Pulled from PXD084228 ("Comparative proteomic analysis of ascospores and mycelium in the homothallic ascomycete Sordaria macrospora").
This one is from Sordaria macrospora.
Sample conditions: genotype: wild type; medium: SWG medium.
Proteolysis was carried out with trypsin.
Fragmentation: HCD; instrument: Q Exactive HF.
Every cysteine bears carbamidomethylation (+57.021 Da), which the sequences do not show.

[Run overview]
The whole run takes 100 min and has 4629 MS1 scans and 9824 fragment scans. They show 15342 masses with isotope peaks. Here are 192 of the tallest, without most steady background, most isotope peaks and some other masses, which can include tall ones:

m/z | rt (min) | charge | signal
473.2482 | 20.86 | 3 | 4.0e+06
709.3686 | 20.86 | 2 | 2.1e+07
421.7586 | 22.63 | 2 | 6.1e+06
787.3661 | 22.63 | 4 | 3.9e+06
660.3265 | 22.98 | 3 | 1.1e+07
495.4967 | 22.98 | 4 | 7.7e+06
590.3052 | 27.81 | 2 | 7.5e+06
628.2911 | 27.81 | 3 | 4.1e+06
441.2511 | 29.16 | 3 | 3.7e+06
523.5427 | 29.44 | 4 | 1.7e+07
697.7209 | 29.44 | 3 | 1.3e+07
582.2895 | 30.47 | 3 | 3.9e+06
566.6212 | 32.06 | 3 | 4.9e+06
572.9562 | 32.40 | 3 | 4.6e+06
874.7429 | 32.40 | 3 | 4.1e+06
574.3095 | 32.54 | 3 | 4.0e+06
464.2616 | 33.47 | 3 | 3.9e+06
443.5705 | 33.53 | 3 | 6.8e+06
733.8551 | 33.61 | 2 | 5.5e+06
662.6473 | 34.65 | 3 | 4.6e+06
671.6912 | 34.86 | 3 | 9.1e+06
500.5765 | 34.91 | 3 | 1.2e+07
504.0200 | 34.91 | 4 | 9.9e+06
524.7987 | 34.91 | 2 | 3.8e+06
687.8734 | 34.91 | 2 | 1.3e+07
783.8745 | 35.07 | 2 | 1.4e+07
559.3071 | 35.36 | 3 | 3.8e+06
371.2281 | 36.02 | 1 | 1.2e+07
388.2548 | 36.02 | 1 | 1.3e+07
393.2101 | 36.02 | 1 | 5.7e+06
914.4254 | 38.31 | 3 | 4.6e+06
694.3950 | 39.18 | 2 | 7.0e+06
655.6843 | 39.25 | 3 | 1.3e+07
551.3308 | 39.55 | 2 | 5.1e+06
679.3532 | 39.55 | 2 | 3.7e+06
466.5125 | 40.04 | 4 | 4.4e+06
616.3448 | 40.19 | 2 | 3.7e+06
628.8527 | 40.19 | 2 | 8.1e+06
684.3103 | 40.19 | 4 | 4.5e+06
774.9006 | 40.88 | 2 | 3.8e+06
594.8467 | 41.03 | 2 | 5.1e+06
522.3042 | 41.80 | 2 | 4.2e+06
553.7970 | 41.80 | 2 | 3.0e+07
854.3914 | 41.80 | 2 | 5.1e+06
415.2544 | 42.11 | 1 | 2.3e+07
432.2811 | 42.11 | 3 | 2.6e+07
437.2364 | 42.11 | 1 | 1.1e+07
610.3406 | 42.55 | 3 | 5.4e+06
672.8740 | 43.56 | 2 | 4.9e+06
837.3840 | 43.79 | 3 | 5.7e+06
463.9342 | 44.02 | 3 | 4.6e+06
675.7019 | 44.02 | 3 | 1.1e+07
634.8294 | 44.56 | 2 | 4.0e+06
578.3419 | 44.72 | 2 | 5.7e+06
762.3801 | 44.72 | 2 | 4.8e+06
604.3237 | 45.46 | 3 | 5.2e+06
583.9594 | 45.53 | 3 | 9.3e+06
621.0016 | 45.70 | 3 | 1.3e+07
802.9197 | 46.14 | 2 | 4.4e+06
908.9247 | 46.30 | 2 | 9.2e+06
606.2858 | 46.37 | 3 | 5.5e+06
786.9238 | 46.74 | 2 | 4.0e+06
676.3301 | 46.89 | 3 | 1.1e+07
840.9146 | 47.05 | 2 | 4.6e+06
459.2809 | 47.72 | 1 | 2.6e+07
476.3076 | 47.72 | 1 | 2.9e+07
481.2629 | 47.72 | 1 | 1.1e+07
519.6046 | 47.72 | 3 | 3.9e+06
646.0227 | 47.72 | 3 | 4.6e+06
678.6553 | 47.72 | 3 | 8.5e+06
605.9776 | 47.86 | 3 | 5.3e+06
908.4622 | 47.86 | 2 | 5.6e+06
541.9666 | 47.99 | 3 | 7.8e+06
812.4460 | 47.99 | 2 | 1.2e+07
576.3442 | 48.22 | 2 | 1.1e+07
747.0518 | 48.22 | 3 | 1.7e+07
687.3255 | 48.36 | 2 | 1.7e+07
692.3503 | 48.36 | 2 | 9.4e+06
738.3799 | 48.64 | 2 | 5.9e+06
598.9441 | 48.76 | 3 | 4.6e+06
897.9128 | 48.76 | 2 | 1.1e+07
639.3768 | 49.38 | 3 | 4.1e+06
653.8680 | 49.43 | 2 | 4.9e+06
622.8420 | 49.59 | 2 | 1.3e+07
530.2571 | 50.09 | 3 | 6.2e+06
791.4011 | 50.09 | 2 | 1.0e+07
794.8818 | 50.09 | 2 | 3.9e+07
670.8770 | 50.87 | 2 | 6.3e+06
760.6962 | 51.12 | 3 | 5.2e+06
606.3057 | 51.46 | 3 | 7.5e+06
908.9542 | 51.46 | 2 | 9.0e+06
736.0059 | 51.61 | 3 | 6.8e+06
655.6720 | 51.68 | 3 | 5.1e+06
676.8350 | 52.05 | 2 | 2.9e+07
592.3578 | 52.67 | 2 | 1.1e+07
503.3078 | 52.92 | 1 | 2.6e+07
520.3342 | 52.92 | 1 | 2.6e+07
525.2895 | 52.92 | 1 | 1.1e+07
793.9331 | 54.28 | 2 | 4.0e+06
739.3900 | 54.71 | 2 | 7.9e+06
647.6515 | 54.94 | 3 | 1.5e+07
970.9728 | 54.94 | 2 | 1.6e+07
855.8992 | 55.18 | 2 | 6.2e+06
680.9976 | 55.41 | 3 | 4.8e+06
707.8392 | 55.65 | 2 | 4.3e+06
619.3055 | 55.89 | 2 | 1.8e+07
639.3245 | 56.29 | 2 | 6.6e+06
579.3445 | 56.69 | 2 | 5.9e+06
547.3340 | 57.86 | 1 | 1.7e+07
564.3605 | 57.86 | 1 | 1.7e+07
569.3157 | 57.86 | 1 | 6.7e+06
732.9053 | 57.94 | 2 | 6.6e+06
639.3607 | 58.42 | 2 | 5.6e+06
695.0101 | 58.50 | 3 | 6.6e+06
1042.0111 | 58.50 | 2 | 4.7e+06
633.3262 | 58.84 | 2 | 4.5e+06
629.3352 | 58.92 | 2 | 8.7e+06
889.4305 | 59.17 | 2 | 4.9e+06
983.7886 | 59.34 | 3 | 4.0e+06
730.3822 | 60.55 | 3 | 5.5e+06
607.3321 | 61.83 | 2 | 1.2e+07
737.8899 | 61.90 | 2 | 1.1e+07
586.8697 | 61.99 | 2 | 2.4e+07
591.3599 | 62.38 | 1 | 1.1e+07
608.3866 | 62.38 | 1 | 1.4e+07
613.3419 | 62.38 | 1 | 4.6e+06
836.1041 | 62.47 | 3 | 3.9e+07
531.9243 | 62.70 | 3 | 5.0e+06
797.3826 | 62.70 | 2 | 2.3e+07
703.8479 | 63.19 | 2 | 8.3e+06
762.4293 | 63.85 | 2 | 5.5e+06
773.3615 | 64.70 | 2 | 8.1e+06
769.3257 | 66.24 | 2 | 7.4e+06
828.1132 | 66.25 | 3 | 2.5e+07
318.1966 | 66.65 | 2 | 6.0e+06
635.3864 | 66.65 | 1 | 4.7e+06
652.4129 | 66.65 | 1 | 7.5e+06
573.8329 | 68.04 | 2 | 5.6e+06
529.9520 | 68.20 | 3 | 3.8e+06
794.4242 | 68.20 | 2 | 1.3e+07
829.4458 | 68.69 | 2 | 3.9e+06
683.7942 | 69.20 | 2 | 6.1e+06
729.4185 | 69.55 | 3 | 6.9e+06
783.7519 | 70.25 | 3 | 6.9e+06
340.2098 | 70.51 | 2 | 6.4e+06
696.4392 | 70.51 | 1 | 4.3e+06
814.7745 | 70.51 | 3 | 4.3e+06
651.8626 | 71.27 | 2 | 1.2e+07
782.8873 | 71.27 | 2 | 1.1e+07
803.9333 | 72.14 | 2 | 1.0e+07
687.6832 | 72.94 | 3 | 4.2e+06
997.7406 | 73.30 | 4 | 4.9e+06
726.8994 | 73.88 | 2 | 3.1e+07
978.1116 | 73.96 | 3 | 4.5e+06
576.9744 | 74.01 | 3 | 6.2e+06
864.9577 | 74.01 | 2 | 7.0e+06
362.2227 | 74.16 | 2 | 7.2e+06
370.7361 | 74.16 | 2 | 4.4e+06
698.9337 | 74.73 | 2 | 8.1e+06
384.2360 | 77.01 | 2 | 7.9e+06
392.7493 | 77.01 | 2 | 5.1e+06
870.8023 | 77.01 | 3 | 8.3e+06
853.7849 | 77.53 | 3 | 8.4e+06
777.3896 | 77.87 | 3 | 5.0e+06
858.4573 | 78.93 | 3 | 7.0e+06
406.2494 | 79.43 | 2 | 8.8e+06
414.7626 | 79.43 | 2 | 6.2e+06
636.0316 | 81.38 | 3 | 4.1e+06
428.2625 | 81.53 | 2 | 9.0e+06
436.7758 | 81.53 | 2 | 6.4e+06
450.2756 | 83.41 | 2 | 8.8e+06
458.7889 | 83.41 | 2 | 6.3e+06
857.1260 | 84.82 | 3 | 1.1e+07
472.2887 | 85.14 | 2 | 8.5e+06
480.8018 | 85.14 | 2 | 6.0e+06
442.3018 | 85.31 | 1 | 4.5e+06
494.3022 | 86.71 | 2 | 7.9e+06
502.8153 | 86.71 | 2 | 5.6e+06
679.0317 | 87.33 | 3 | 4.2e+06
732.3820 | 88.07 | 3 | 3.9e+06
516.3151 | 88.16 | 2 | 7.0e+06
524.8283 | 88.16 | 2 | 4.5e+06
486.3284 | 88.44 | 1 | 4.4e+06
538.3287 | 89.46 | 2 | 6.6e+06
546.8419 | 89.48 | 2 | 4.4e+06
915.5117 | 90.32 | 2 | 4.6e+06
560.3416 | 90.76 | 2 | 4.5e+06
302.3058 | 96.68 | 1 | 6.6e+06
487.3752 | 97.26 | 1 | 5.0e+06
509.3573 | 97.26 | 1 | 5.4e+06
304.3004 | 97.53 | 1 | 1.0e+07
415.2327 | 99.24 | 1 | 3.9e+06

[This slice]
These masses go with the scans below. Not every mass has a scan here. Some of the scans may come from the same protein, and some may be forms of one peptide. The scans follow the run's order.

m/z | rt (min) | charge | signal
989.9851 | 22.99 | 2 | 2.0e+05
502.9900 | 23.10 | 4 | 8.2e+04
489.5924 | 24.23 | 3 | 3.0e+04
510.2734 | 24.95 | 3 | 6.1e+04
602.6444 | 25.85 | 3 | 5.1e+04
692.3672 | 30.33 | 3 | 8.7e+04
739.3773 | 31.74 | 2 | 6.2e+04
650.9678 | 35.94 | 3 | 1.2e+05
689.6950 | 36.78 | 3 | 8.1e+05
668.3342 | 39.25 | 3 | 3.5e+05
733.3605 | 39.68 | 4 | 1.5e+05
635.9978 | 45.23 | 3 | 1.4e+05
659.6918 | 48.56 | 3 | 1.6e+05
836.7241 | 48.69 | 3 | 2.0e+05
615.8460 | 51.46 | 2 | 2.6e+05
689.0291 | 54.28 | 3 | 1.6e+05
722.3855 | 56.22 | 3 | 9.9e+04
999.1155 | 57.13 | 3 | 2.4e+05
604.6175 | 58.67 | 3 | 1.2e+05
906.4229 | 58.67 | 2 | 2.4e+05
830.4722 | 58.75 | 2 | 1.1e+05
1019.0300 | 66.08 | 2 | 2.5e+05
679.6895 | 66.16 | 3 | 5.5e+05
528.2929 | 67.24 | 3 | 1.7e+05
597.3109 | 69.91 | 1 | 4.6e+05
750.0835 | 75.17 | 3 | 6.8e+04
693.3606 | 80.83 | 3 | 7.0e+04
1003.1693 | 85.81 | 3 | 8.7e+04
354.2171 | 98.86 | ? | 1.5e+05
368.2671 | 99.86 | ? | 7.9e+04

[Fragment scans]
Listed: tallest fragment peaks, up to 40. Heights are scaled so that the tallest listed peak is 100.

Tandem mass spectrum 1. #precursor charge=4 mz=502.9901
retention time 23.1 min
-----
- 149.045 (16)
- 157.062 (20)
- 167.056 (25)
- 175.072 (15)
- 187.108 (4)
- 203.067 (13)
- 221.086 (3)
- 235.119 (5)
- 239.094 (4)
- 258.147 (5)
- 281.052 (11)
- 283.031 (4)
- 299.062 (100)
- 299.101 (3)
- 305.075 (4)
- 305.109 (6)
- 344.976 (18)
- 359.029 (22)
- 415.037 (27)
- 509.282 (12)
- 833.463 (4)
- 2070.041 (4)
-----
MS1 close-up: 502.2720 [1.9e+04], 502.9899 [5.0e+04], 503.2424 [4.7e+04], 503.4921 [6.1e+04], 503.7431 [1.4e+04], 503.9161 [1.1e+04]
Fragment ions: 175.072 = a2; 203.067 = b2; 258.147 = y2-17; 509.282 = y4; 833.463 = y7
Best match: SDSDVFASEHTPNIPHQK
ID confidence: toss-up, 60%
Next best: none

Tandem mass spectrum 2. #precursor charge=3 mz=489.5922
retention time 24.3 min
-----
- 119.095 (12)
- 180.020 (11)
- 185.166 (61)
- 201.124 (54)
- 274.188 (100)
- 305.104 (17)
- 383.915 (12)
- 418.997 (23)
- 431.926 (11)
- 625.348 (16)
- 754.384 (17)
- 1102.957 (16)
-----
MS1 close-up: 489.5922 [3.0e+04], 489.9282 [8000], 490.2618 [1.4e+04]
Fragment ions: 185.166 = a2; 274.188 = y2; 625.348 = y5; 754.384 = y6
Best match: IVDLGSQEHVDVR
ID confidence: very likely, 90%
Next best: none

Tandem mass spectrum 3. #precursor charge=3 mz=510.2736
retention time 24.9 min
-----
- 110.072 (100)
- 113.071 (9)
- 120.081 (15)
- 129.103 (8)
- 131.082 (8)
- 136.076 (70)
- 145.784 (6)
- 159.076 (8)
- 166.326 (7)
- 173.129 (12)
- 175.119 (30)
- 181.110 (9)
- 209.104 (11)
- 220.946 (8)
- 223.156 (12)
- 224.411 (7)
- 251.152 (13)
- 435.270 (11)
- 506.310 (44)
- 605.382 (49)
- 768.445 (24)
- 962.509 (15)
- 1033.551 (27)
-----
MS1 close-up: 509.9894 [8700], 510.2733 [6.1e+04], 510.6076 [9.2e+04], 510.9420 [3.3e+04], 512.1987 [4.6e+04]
Fragment ions: 110.072 = Imm-H; 120.081 = Imm-F; 131.082 = a2; 136.076 = Imm-Y; 159.076 = b2; 175.119 = y1; 181.110 = int(HA-28); 209.104 = int(HA); 223.156 = int(IH-28); 251.152 = int(IH); 435.270 = y3; 506.310 = y4; 605.382 = y5; 768.445 = y6; 962.509 = y8; 1033.551 = y9
Best match: GTSIHAGHYVAFIR
ID confidence: near certain, 99%
Next best: none

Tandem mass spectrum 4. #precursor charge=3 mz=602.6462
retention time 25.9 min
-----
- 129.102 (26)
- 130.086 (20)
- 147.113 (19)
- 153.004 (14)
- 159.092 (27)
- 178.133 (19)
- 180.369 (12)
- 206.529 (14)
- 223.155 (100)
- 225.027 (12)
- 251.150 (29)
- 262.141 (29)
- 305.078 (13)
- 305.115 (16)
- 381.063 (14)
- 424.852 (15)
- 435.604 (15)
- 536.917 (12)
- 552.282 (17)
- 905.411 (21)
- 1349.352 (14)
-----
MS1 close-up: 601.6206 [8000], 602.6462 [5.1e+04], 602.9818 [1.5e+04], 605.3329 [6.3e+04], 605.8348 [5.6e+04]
Fragment ions: 129.102 = y1-18; 130.086 = y1-17; 147.113 = y1; 223.155 = a2; 251.150 = b2; 262.141 = y2; 552.282 = b5; 905.411 = y8
Best match: HIVDSLHVDSNEVVDK
ID confidence: very likely, 90%
Next best: none

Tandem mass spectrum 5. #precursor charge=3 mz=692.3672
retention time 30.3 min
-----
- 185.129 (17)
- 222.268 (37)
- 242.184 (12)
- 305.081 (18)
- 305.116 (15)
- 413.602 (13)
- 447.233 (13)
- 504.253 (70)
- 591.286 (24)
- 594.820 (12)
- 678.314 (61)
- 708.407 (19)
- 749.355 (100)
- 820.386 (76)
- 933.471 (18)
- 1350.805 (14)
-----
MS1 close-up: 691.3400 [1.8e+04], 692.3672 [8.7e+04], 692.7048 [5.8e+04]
Fragment ions: 185.129 = int(AL); 242.184 = b2; 447.233 = y5; 504.253 = y6; 591.286 = y7; 678.314 = y8; 749.355 = y9; 820.386 = y10; 933.471 = y11
Best match: LKELDAAQTTALAASSGAGSGR
ID confidence: very likely, 90%
Next best: none

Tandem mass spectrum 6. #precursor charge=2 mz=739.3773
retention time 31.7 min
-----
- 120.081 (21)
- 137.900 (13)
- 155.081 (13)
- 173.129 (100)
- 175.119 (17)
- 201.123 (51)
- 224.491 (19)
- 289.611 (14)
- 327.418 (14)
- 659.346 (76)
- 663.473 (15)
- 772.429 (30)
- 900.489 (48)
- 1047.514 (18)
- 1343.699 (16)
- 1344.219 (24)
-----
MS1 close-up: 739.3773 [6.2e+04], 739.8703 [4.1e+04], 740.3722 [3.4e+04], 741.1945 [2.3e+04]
Fragment ions: 173.129 = a2; 175.119 = y1; 201.123 = b2; 659.346 = y5; 772.429 = y6; 900.489 = y7; 1047.514 = y8
Best match: SLTEM[Oxidation]QIEQNLR
ID confidence: very likely, 90%
Next best: none

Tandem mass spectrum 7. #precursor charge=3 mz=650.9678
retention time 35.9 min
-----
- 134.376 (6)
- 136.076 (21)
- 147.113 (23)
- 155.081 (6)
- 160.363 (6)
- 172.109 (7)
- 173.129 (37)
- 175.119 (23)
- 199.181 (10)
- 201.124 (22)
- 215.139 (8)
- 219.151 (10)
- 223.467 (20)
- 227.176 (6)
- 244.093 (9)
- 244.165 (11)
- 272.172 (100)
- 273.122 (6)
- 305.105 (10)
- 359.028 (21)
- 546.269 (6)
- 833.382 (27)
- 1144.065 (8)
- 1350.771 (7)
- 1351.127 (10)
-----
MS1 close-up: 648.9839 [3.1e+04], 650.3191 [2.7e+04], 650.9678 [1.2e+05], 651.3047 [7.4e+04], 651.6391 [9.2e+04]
Fragment ions: none made
Best match: none found

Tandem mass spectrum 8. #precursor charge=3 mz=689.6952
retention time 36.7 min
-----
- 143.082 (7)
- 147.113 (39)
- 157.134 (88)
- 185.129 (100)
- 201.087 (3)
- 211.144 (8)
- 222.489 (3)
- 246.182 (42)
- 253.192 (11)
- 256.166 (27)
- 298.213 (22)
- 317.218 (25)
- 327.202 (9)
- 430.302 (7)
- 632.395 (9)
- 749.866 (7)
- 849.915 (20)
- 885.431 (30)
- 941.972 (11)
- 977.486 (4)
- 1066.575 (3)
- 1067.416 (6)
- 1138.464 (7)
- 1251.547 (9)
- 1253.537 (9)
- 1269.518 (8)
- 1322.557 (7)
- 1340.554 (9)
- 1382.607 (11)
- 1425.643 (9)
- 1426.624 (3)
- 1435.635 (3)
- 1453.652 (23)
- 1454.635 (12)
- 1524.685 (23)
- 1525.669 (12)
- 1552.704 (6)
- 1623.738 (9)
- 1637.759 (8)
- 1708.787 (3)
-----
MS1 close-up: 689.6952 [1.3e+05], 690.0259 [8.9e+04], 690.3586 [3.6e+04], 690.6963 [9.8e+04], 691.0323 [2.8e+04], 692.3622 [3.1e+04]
Fragment ions: 143.082 = int(AA); 147.113 = y1; 157.134 = a2; 185.129 = b2; 201.087 = int(AE); 246.182 = y2; 256.166 = int(AIA); 298.213 = b3; 317.218 = y3; 327.202 = int(AIAA); 430.302 = y4; 632.395 = y6; 749.866 = y13^2; 849.915 = y15^2; 885.431 = y16^2; 941.972 = y17^2; 977.486 = y18^2; 1066.575 = y9; 1637.759 = b15
Best match: LAIAAETESDRYDTTLAVK
ID confidence: near certain, 99%
Next best: none

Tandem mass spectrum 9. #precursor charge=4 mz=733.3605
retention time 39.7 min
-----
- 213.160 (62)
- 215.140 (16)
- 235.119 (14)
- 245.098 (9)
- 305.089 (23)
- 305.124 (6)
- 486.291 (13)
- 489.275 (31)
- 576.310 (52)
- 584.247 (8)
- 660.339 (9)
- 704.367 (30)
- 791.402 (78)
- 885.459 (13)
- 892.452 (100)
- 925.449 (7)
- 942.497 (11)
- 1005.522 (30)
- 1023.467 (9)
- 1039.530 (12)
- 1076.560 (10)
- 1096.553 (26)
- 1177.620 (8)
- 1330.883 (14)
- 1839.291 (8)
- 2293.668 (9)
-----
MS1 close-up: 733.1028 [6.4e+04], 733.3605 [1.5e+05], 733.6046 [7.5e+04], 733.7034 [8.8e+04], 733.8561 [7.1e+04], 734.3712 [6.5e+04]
Fragment ions: 215.140 = b2; 486.291 = y4; 885.459 = y8; 925.449 = y9-17; 942.497 = y9; 1039.530 = y10; 1096.553 = y11; 1177.620 = y12-18
Best match: TISDFPHPDEEHTVEVGPGPNTSPLEK via the M+1 peak
ID confidence: toss-up, 60%
Next best: none

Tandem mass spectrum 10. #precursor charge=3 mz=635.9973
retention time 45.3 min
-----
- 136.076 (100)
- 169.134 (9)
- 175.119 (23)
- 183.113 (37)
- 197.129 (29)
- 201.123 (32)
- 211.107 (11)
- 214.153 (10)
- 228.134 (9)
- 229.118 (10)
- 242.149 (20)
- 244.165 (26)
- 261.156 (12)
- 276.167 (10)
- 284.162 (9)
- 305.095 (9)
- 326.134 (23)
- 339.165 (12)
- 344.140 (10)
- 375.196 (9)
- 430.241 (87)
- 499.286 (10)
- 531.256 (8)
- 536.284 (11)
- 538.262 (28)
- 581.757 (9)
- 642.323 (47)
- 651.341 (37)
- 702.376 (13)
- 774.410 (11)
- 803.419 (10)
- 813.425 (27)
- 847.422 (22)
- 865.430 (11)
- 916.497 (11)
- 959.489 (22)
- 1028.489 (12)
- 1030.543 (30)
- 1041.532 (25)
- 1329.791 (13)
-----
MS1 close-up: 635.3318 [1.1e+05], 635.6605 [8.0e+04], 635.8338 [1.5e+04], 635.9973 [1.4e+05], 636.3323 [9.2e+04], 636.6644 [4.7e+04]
Fragment ions: 136.076 = Imm-Y; 261.156 = y2; 375.196 = y3; 536.284 = b5; 538.262 = y4; 651.341 = y5; 847.422 = y14^2; 865.430 = b8; 1028.489 = b9; 1041.532 = y8
Best match: LVHADLSEYNILYNNK
ID confidence: near certain, 99%
Next best: none

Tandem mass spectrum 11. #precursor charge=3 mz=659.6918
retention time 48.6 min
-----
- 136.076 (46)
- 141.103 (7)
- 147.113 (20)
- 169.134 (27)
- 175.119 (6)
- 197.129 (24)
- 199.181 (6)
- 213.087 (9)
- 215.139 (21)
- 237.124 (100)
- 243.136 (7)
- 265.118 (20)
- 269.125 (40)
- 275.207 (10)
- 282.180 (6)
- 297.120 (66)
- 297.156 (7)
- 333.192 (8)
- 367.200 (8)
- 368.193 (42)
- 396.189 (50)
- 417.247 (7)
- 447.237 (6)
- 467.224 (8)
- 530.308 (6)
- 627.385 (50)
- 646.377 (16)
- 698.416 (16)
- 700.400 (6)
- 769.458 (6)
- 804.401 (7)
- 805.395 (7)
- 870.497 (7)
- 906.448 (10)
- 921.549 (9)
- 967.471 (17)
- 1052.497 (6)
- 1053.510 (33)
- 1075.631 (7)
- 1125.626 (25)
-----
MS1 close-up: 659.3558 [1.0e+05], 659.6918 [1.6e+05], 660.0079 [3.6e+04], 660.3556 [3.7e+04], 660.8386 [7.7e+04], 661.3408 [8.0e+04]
Fragment ions: none made
Best match: no confident match

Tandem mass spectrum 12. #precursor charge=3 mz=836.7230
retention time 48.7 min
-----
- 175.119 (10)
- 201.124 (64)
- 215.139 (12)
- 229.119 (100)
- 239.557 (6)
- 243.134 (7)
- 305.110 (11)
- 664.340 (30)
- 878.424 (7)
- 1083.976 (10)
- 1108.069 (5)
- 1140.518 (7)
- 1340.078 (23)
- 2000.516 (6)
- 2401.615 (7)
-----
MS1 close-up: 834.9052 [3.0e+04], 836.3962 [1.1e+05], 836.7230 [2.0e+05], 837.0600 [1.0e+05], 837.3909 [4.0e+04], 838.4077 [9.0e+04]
Fragment ions: 175.119 = y1; 201.124 = a2; 215.139 = int(EI-28); 229.119 = b2; 243.134 = int(EI); 664.340 = y5; 1083.976 = y18^2; 1140.518 = y19^2
Best match: VEIEDTEEARAEQ[Deamidated]EVDNEVFR
ID confidence: likely, 70%
Next best: VEIEDTEEARAEQEVDNEVFR via the M+1 peak, long shot, 15%

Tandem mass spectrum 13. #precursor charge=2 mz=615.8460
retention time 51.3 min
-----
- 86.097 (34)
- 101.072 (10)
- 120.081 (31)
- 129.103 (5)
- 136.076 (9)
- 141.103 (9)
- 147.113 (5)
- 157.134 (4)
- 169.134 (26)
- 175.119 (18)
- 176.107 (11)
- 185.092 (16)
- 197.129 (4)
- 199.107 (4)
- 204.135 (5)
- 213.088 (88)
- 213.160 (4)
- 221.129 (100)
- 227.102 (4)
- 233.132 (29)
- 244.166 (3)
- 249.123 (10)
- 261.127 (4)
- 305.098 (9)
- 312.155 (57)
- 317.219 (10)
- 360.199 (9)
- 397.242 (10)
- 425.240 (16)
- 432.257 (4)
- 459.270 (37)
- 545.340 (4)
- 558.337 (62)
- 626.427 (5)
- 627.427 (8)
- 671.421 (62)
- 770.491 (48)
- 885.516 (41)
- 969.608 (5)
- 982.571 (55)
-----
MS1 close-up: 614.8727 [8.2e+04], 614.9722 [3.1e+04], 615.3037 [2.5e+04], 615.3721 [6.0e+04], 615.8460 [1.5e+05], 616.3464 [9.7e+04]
Fragment ions: 86.097 = Imm-L/I; 120.081 = Imm-F; 175.119 = y1; 185.092 = int(PD-28); 213.088 = int(PD); 213.160 = int(VL); 221.129 = a2; 249.123 = b2; 312.155 = int(PDV); 360.199 = y3; 425.240 = int(PDVL); 459.270 = y4; 558.337 = y5; 671.421 = y6; 770.491 = y7; 885.516 = y8; 982.571 = y9
Best match: TFPDVLVVNAR
ID confidence: near certain, 99%
Next best: none

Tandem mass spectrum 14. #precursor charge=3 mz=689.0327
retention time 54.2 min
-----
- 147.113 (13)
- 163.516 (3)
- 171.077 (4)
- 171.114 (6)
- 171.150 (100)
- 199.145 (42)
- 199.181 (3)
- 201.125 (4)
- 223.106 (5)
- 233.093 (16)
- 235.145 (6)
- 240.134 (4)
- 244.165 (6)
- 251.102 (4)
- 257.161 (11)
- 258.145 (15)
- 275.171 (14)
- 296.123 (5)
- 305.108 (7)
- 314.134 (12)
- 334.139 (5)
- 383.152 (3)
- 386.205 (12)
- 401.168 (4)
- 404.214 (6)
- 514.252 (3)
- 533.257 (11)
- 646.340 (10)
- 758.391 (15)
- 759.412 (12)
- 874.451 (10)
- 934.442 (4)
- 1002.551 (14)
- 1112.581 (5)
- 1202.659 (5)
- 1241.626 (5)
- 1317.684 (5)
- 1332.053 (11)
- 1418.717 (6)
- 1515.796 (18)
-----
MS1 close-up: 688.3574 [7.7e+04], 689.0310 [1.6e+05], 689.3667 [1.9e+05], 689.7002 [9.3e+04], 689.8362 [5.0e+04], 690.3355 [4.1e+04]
Fragment ions: 147.113 = y1; 171.150 = a2; 199.145 = b2; 201.125 = int(SL); 223.106 = int(YS-28); 233.093 = int(YS-18); 251.102 = int(YS); 257.161 = y2-18; 258.145 = y2-17; 275.171 = y2; 296.123 = int(PTD-18); 314.134 = int(PTD); 386.205 = y3-18; 401.168 = int(PTDS); 404.214 = y3; 514.252 = int(PTDSL); 533.257 = y4; 646.340 = y5; 758.391 = y13^2; 759.412 = y6; 874.451 = y7; 1002.551 = y8; 1202.659 = y10; 1317.684 = y11; 1418.717 = y12; 1515.796 = y13
Best match: VVYSTPTDSLKDLLEEQK
ID confidence: near certain, 99%
Next best: none

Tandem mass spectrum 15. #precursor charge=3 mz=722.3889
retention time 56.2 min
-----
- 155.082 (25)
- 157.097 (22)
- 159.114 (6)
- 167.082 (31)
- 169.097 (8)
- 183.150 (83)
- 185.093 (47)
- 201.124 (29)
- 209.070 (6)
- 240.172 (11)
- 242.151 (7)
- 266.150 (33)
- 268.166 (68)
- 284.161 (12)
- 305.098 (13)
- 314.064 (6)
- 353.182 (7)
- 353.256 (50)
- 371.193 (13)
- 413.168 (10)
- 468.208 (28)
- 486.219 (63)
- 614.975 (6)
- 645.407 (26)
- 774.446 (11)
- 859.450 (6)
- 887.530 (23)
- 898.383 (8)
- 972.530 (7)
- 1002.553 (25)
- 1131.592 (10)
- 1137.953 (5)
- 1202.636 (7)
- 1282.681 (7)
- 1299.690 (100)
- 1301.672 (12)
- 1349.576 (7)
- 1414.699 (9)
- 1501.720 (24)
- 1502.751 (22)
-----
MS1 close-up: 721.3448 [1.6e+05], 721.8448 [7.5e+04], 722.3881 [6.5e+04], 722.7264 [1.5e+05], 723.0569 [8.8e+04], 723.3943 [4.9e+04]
Fragment ions: 240.172 = a3; 266.150 = int(PSV-18); 268.166 = b3; 284.161 = int(PSV); 371.193 = int(PSVS); 413.168 = int(DPAE); 486.219 = int(PSVSD); 645.407 = y5; 774.446 = y6; 887.530 = y7; 1002.553 = y8; 1131.592 = y9; 1202.636 = y10; 1282.681 = y11-17; 1299.690 = y11; 1414.699 = y12; 1501.720 = y13; 1502.751 = b15-18
Best match: LGPLPSVSDPAEDLETQLRK
ID confidence: near certain, 99%
Next best: none

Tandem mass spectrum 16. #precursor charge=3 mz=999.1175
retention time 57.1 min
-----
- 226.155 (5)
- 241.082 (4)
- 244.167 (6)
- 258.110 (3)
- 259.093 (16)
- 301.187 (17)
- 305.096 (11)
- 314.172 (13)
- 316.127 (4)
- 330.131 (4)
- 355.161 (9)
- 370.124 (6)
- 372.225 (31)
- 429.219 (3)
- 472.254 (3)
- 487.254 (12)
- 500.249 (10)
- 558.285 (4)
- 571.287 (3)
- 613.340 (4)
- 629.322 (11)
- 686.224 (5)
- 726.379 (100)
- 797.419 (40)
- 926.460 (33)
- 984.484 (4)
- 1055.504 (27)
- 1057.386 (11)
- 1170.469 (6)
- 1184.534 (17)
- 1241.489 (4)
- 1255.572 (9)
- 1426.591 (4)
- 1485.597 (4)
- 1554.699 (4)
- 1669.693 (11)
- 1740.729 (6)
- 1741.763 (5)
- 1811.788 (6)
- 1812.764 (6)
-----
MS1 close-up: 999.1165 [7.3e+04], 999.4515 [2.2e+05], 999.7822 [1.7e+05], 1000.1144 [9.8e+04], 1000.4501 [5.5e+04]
Fragment ions: 226.155 = y2-18; 241.082 = int(EE-18); 244.167 = y2; 258.110 = int(ADA); 259.093 = int(EE); 301.187 = y3; 314.172 = b3; 316.127 = int(EW); 330.131 = int(AEE); 355.161 = int(PAAD); 372.225 = y4; 472.254 = a4; 487.254 = y5; 500.249 = b4; 558.285 = y6; 613.340 = b5; 629.322 = y7; 726.379 = y8; 797.419 = y9; 926.460 = y10; 984.484 = b8; 1055.504 = y11; 1184.534 = y12; 1255.572 = y13; 1554.699 = b14; 1669.693 = b15; 1740.729 = b16; 1811.788 = b17
Best match: AIEWLFSHPDDDGADAAEEEAPAADAGPK
ID confidence: near certain, 99%
Next best: none

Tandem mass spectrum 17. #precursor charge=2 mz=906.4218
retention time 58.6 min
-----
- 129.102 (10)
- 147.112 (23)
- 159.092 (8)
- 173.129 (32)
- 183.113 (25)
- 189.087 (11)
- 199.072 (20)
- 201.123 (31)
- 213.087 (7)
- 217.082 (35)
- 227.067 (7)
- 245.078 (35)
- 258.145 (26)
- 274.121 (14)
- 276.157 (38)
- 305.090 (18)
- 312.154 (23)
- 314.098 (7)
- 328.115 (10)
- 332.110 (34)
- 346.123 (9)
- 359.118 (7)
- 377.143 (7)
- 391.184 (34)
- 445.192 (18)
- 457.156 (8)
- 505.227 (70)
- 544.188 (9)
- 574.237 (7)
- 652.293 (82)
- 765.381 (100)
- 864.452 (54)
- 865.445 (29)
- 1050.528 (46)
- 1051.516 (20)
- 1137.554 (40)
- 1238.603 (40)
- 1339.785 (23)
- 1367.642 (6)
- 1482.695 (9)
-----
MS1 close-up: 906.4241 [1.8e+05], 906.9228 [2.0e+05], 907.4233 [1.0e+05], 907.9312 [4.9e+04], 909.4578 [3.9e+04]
Fragment ions: 129.102 = y1-18; 147.112 = y1; 159.092 = Imm-W; 173.129 = a2; 183.113 = b2-18; 189.087 = int(TS); 199.072 = int(SE-18); 201.123 = b2; 217.082 = int(SE); 227.067 = int(ED-18); 245.078 = int(ED); 258.145 = y2-18; 274.121 = int(SW); 276.157 = y2; 312.154 = b3-18; 314.098 = int(SED-18); 328.115 = int(DET-18); 332.110 = int(SED); 346.123 = int(DET); 359.118 = int(NDE); 391.184 = y3; 445.192 = b4; 505.227 = y4; 574.237 = b5; 652.293 = y5; 765.381 = y6; 864.452 = y7; 1050.528 = y8; 1137.554 = y9; 1238.603 = y10; 1367.642 = y11; 1482.695 = y12
Best match: LSEDETSWVLFNDEK
ID confidence: near certain, 99%
Next best: none

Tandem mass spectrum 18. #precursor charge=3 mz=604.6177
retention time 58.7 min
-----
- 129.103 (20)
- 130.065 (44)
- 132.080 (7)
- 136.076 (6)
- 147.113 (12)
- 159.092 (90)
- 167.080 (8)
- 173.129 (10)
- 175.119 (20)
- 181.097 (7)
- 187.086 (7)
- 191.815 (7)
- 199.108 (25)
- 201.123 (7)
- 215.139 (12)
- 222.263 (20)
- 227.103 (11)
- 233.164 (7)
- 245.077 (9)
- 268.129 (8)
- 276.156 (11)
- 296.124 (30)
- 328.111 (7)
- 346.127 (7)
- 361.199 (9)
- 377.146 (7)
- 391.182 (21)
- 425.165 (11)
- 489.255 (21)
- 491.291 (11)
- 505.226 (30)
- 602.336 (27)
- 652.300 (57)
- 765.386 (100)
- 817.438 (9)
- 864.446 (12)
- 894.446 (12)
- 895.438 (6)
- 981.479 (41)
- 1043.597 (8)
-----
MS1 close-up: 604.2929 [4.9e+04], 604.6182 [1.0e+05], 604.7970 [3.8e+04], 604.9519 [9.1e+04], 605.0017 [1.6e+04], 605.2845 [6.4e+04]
The same neutral mass as scan 17, at another charge and at about the same time. The peaks in common include that scan's b2, y1, y2, y3, y4, y5, y6 and y7.
Fragment ions: 129.103 = y1-18; 130.065 = y2-17^2; 147.113 = y1; 159.092 = Imm-W; 173.129 = a2; 187.086 = y3-18^2; 201.123 = b2; 245.077 = int(ED); 276.156 = y2; 346.127 = int(DET); 377.146 = int(FND); 391.182 = y3; 505.226 = y4; 652.300 = y5; 765.386 = y6; 864.446 = y7
Best match: LSEDETSWVLFNDEK
ID confidence: near certain, 99%
Next best: none

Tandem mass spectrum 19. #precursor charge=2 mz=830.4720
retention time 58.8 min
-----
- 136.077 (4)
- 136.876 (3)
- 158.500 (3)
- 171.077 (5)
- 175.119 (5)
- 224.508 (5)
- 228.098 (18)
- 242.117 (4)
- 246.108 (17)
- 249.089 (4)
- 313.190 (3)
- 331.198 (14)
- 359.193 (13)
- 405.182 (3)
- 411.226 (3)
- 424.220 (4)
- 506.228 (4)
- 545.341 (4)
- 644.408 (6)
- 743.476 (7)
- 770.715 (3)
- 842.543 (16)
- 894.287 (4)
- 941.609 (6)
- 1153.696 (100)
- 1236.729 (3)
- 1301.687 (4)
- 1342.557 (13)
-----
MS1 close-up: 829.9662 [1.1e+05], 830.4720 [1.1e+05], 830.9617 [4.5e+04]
Fragment ions: none made
Best match: not identified

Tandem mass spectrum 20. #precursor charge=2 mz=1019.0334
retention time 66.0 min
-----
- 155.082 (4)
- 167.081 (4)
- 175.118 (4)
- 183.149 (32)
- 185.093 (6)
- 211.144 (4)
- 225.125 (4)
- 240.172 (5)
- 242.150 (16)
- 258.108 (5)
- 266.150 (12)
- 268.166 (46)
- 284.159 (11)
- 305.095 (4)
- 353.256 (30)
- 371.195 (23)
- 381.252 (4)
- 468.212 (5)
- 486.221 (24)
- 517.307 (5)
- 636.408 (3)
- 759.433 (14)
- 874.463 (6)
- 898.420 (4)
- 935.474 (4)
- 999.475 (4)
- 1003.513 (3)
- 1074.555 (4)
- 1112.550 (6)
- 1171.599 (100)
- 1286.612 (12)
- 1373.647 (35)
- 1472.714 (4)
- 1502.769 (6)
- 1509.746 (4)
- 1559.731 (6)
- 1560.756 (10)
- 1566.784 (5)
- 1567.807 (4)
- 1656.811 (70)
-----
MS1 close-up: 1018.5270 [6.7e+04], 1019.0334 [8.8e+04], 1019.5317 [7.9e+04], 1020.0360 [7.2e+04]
Compared with scan 15, this peptide measures about 128.09 Da lighter. Shared peaks include scan 15's b3. Shifted by that mass: that scan's y5 to 517.307 (y4 here), y7 to 759.433 (y6 here), y8 to 874.463 (y7 here), y9 to 1003.513 (y8 here), y10 to 1074.555 (y9 here).
Fragment ions: 155.082 = int(GP); 167.081 = int(PS-18); 175.118 = y1; 183.149 = int(PL-28); 185.093 = int(PS); 211.144 = int(PL); 240.172 = a3; 242.150 = int(QL); 266.150 = int(PSV-18); 268.166 = b3; 284.159 = int(PSV); 353.256 = a4; 381.252 = b4; 486.221 = int(PSVSD); 517.307 = y4; 759.433 = y6; 874.463 = y7; 1003.513 = y8; 1074.555 = y9; 1171.599 = y10; 1286.612 = y11; 1373.647 = y12; 1472.714 = y13; 1559.731 = y14; 1656.811 = y15
Best match: LGPLPSVSDPAEDLETQLR
ID confidence: near certain, 99%
Next best: none

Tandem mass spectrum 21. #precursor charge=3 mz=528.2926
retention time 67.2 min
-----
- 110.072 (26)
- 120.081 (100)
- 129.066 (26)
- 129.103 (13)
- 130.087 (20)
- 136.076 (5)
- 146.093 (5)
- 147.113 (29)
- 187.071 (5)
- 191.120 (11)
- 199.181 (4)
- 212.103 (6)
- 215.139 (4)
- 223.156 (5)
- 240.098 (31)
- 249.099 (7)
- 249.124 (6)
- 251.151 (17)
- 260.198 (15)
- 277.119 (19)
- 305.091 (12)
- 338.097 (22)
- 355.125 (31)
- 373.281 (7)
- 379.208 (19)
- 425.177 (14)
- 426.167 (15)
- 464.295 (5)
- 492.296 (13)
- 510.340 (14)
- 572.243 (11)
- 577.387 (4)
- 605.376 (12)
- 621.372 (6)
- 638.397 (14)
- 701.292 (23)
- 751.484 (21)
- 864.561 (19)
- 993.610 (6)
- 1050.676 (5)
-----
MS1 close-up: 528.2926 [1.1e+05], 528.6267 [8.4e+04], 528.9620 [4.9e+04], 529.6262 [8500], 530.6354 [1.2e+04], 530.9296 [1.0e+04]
Fragment ions: 110.072 = Imm-H; 120.081 = Imm-F; 129.103 = y1-18; 130.087 = y1-17; 147.113 = y1; 187.071 = int(DA); 223.156 = int(HL-28); 240.098 = b2-17; 249.124 = int(FE-28); 251.151 = int(HL); 260.198 = y2; 277.119 = int(FE); 355.125 = b3-17; 373.281 = y3; 379.208 = int(LQH); 425.177 = b4-18; 426.167 = b4-17; 492.296 = int(LLQH); 510.340 = y4; 572.243 = b5-18; 621.372 = y5-17; 638.397 = y5; 701.292 = b6-18; 751.484 = y6; 864.561 = y7; 993.610 = y8
Best match: QQDAFELLQHLIK
ID confidence: near certain, 99%
Next best: none

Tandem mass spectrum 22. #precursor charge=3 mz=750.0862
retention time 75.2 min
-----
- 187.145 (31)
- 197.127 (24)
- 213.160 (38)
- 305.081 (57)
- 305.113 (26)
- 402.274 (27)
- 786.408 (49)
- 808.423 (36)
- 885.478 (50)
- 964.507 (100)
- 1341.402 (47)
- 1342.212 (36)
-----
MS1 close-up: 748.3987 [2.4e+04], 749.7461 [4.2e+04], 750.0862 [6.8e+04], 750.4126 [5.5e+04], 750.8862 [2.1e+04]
Fragment ions: 213.160 = int(VL); 402.274 = y4; 786.408 = b7; 808.423 = y7; 885.478 = b8; 964.507 = y9
Best match: TDKNVLDVLATIGVYQDGVVK via the M+1 peak
ID confidence: very likely, 90%
Next best: none

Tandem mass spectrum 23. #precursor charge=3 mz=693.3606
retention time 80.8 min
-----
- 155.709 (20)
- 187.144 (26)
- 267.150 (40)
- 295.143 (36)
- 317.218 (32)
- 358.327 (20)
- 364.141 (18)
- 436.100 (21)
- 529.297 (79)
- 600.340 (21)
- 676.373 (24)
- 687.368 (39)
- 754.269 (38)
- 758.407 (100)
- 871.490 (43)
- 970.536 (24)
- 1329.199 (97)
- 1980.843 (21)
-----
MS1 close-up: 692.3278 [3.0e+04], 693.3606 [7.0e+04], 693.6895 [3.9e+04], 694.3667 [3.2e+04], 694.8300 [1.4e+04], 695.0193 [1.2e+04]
Fragment ions: 317.218 = y3; 529.297 = y5; 600.340 = y6; 687.368 = y7; 754.269 = b6; 758.407 = y8; 871.490 = y9
Best match: STCEEFLQIVLASAPDGLK
ID confidence: very likely, 90%
Next best: none

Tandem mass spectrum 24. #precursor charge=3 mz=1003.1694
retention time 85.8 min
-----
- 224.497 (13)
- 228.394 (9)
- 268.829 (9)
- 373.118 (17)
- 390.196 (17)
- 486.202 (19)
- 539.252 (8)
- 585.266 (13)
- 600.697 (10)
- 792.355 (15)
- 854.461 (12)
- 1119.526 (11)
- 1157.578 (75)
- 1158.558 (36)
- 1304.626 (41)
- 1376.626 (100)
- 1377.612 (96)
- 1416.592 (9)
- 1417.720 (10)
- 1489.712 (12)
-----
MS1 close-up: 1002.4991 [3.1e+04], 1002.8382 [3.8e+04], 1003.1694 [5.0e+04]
Fragment ions: 373.118 = int(PCD); 390.196 = y4; 486.202 = int(LPCD); 585.266 = int(PCDLV); 792.355 = y7; 854.461 = b8; 1119.526 = y10; 1157.578 = b11; 1304.626 = b12; 1376.626 = y12; 1417.720 = b13; 1489.712 = y13
Best match: LPEVQSTVTSDFLVLPCDLVCELGADK via the M+2 peak
ID confidence: very likely, 90%
Next best: none

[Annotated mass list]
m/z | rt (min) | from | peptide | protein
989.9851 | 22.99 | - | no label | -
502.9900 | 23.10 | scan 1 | SDSDVFASEHTPNIPHQK (uncertain) | Ubiquitin carboxyl-terminal hydrolase (A0A8S8ZXH7), if the peptide is right
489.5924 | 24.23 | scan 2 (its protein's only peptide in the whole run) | IVDLGSQEHVDVR | Trafficking protein particle complex II-specific subunit 65 IgD3 domain-containing protein (A0A8S9A3P8) (rests on one peptide)
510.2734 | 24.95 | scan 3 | GTSIHAGHYVAFIR | Ubiquitin carboxyl-terminal hydrolase (A0A8S8ZXH7)
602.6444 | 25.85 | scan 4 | HIVDSLHVDSNEVVDK | Nuclear pore complex protein Nup85 (A0A8S8ZW41)
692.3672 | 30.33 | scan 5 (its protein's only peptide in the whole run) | LKELDAAQTTALAASSGAGSGR | RING-type domain-containing protein (A0A8S9A1A2) (rests on one peptide)
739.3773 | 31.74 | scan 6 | SLTEM[Oxidation]QIEQNLR | Ubiquitin carboxyl-terminal hydrolase (A0A8S8ZXH7)
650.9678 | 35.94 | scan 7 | no label | -
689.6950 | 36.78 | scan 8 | LAIAAETESDRYDTTLAVK | Ubiquitin carboxyl-terminal hydrolase (A0A8S8ZXH7)
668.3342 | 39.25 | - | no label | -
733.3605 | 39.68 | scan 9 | TISDFPHPDEEHTVEVGPGPNTSPLEK via the M+1 peak (uncertain) | Nuclear pore complex protein Nup85 (A0A8S8ZW41), if the peptide is right
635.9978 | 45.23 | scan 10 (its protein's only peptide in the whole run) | LVHADLSEYNILYNNK | Serine/threonine-protein kinase RIO1 (A0A8S8ZPC0) (rests on one peptide)
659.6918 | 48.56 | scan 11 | no label | -
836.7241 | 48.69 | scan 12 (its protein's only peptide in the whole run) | VEIEDTEEARAEQ[Deamidated]EVDNEVFR (uncertain) | Serine/threonine-protein kinase RIO1 (A0A8S8ZPC0) (rests on one peptide)
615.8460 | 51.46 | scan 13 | TFPDVLVVNAR | Ubiquitin carboxyl-terminal hydrolase (A0A8S8ZXH7)
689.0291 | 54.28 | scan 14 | VVYSTPTDSLKDLLEEQK | Mannose-1-phosphate guanyltransferase (A0A8S8ZMK7)
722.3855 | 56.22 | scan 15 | LGPLPSVSDPAEDLETQLRK | Ubiquitin carboxyl-terminal hydrolase (A0A8S8ZXH7)
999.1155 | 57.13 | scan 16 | AIEWLFSHPDDDGADAAEEEAPAADAGPK | Ubiquitin carboxyl-terminal hydrolase (A0A8S8ZXH7)
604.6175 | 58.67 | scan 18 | LSEDETSWVLFNDEK | Ubiquitin carboxyl-terminal hydrolase (A0A8S8ZXH7)
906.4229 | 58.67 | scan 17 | LSEDETSWVLFNDEK | Ubiquitin carboxyl-terminal hydrolase (A0A8S8ZXH7)
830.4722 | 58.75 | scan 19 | no label | -
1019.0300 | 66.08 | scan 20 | LGPLPSVSDPAEDLETQLR | Ubiquitin carboxyl-terminal hydrolase (A0A8S8ZXH7)
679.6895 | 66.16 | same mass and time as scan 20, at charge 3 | LGPLPSVSDPAEDLETQLR | Ubiquitin carboxyl-terminal hydrolase (A0A8S8ZXH7)
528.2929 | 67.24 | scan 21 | QQDAFELLQHLIK | Ubiquitin carboxyl-terminal hydrolase (A0A8S8ZXH7)
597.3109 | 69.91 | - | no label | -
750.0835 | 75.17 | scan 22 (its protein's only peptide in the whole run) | TDKNVLDVLATIGVYQDGVVK via the M+1 peak | Chitin synthase (A0A8S8ZZ70) (rests on one peptide)
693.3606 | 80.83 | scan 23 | STCEEFLQIVLASAPDGLK | Nuclear pore complex protein Nup85 (A0A8S8ZW41)
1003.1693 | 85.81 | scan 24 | LPEVQSTVTSDFLVLPCDLVCELGADK via the M+2 peak | Mannose-1-phosphate guanyltransferase (A0A8S8ZMK7)
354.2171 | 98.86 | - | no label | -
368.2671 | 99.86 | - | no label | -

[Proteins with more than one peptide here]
- Scans 3, 6, 8, 13, 15, 16, 17, 18, 20 and 21: 9 peptides of Ubiquitin carboxyl-terminal hydrolase (SMACR_09023, A0A8S8ZXH7). These scans cover residues 90-108, 269-280, 335-354, 407-419, 522-532, 686-714, 736-749 and 752-766 of its 788 residues. Scan 1 may belong here too.
- Scans 4 and 23: 2 peptides of Nuclear pore complex protein Nup85 (SMACR_12117, A0A8S8ZW41). These scans cover residues 668-683 and 905-923 of its 1013 residues. Scan 9 may belong here too.
- Scans 10 and 12: 2 peptides of Serine/threonine-protein kinase RIO1 (SMACR_04534, A0A8S8ZPC0). These scans cover residues 357-372 and 446-466 of its 576 residues.
- Scans 14 and 24: 2 peptides of Mannose-1-phosphate guanyltransferase (SMACR_07787, A0A8S8ZMK7). These scans cover residues 112-138 and 214-231 of its 588 residues.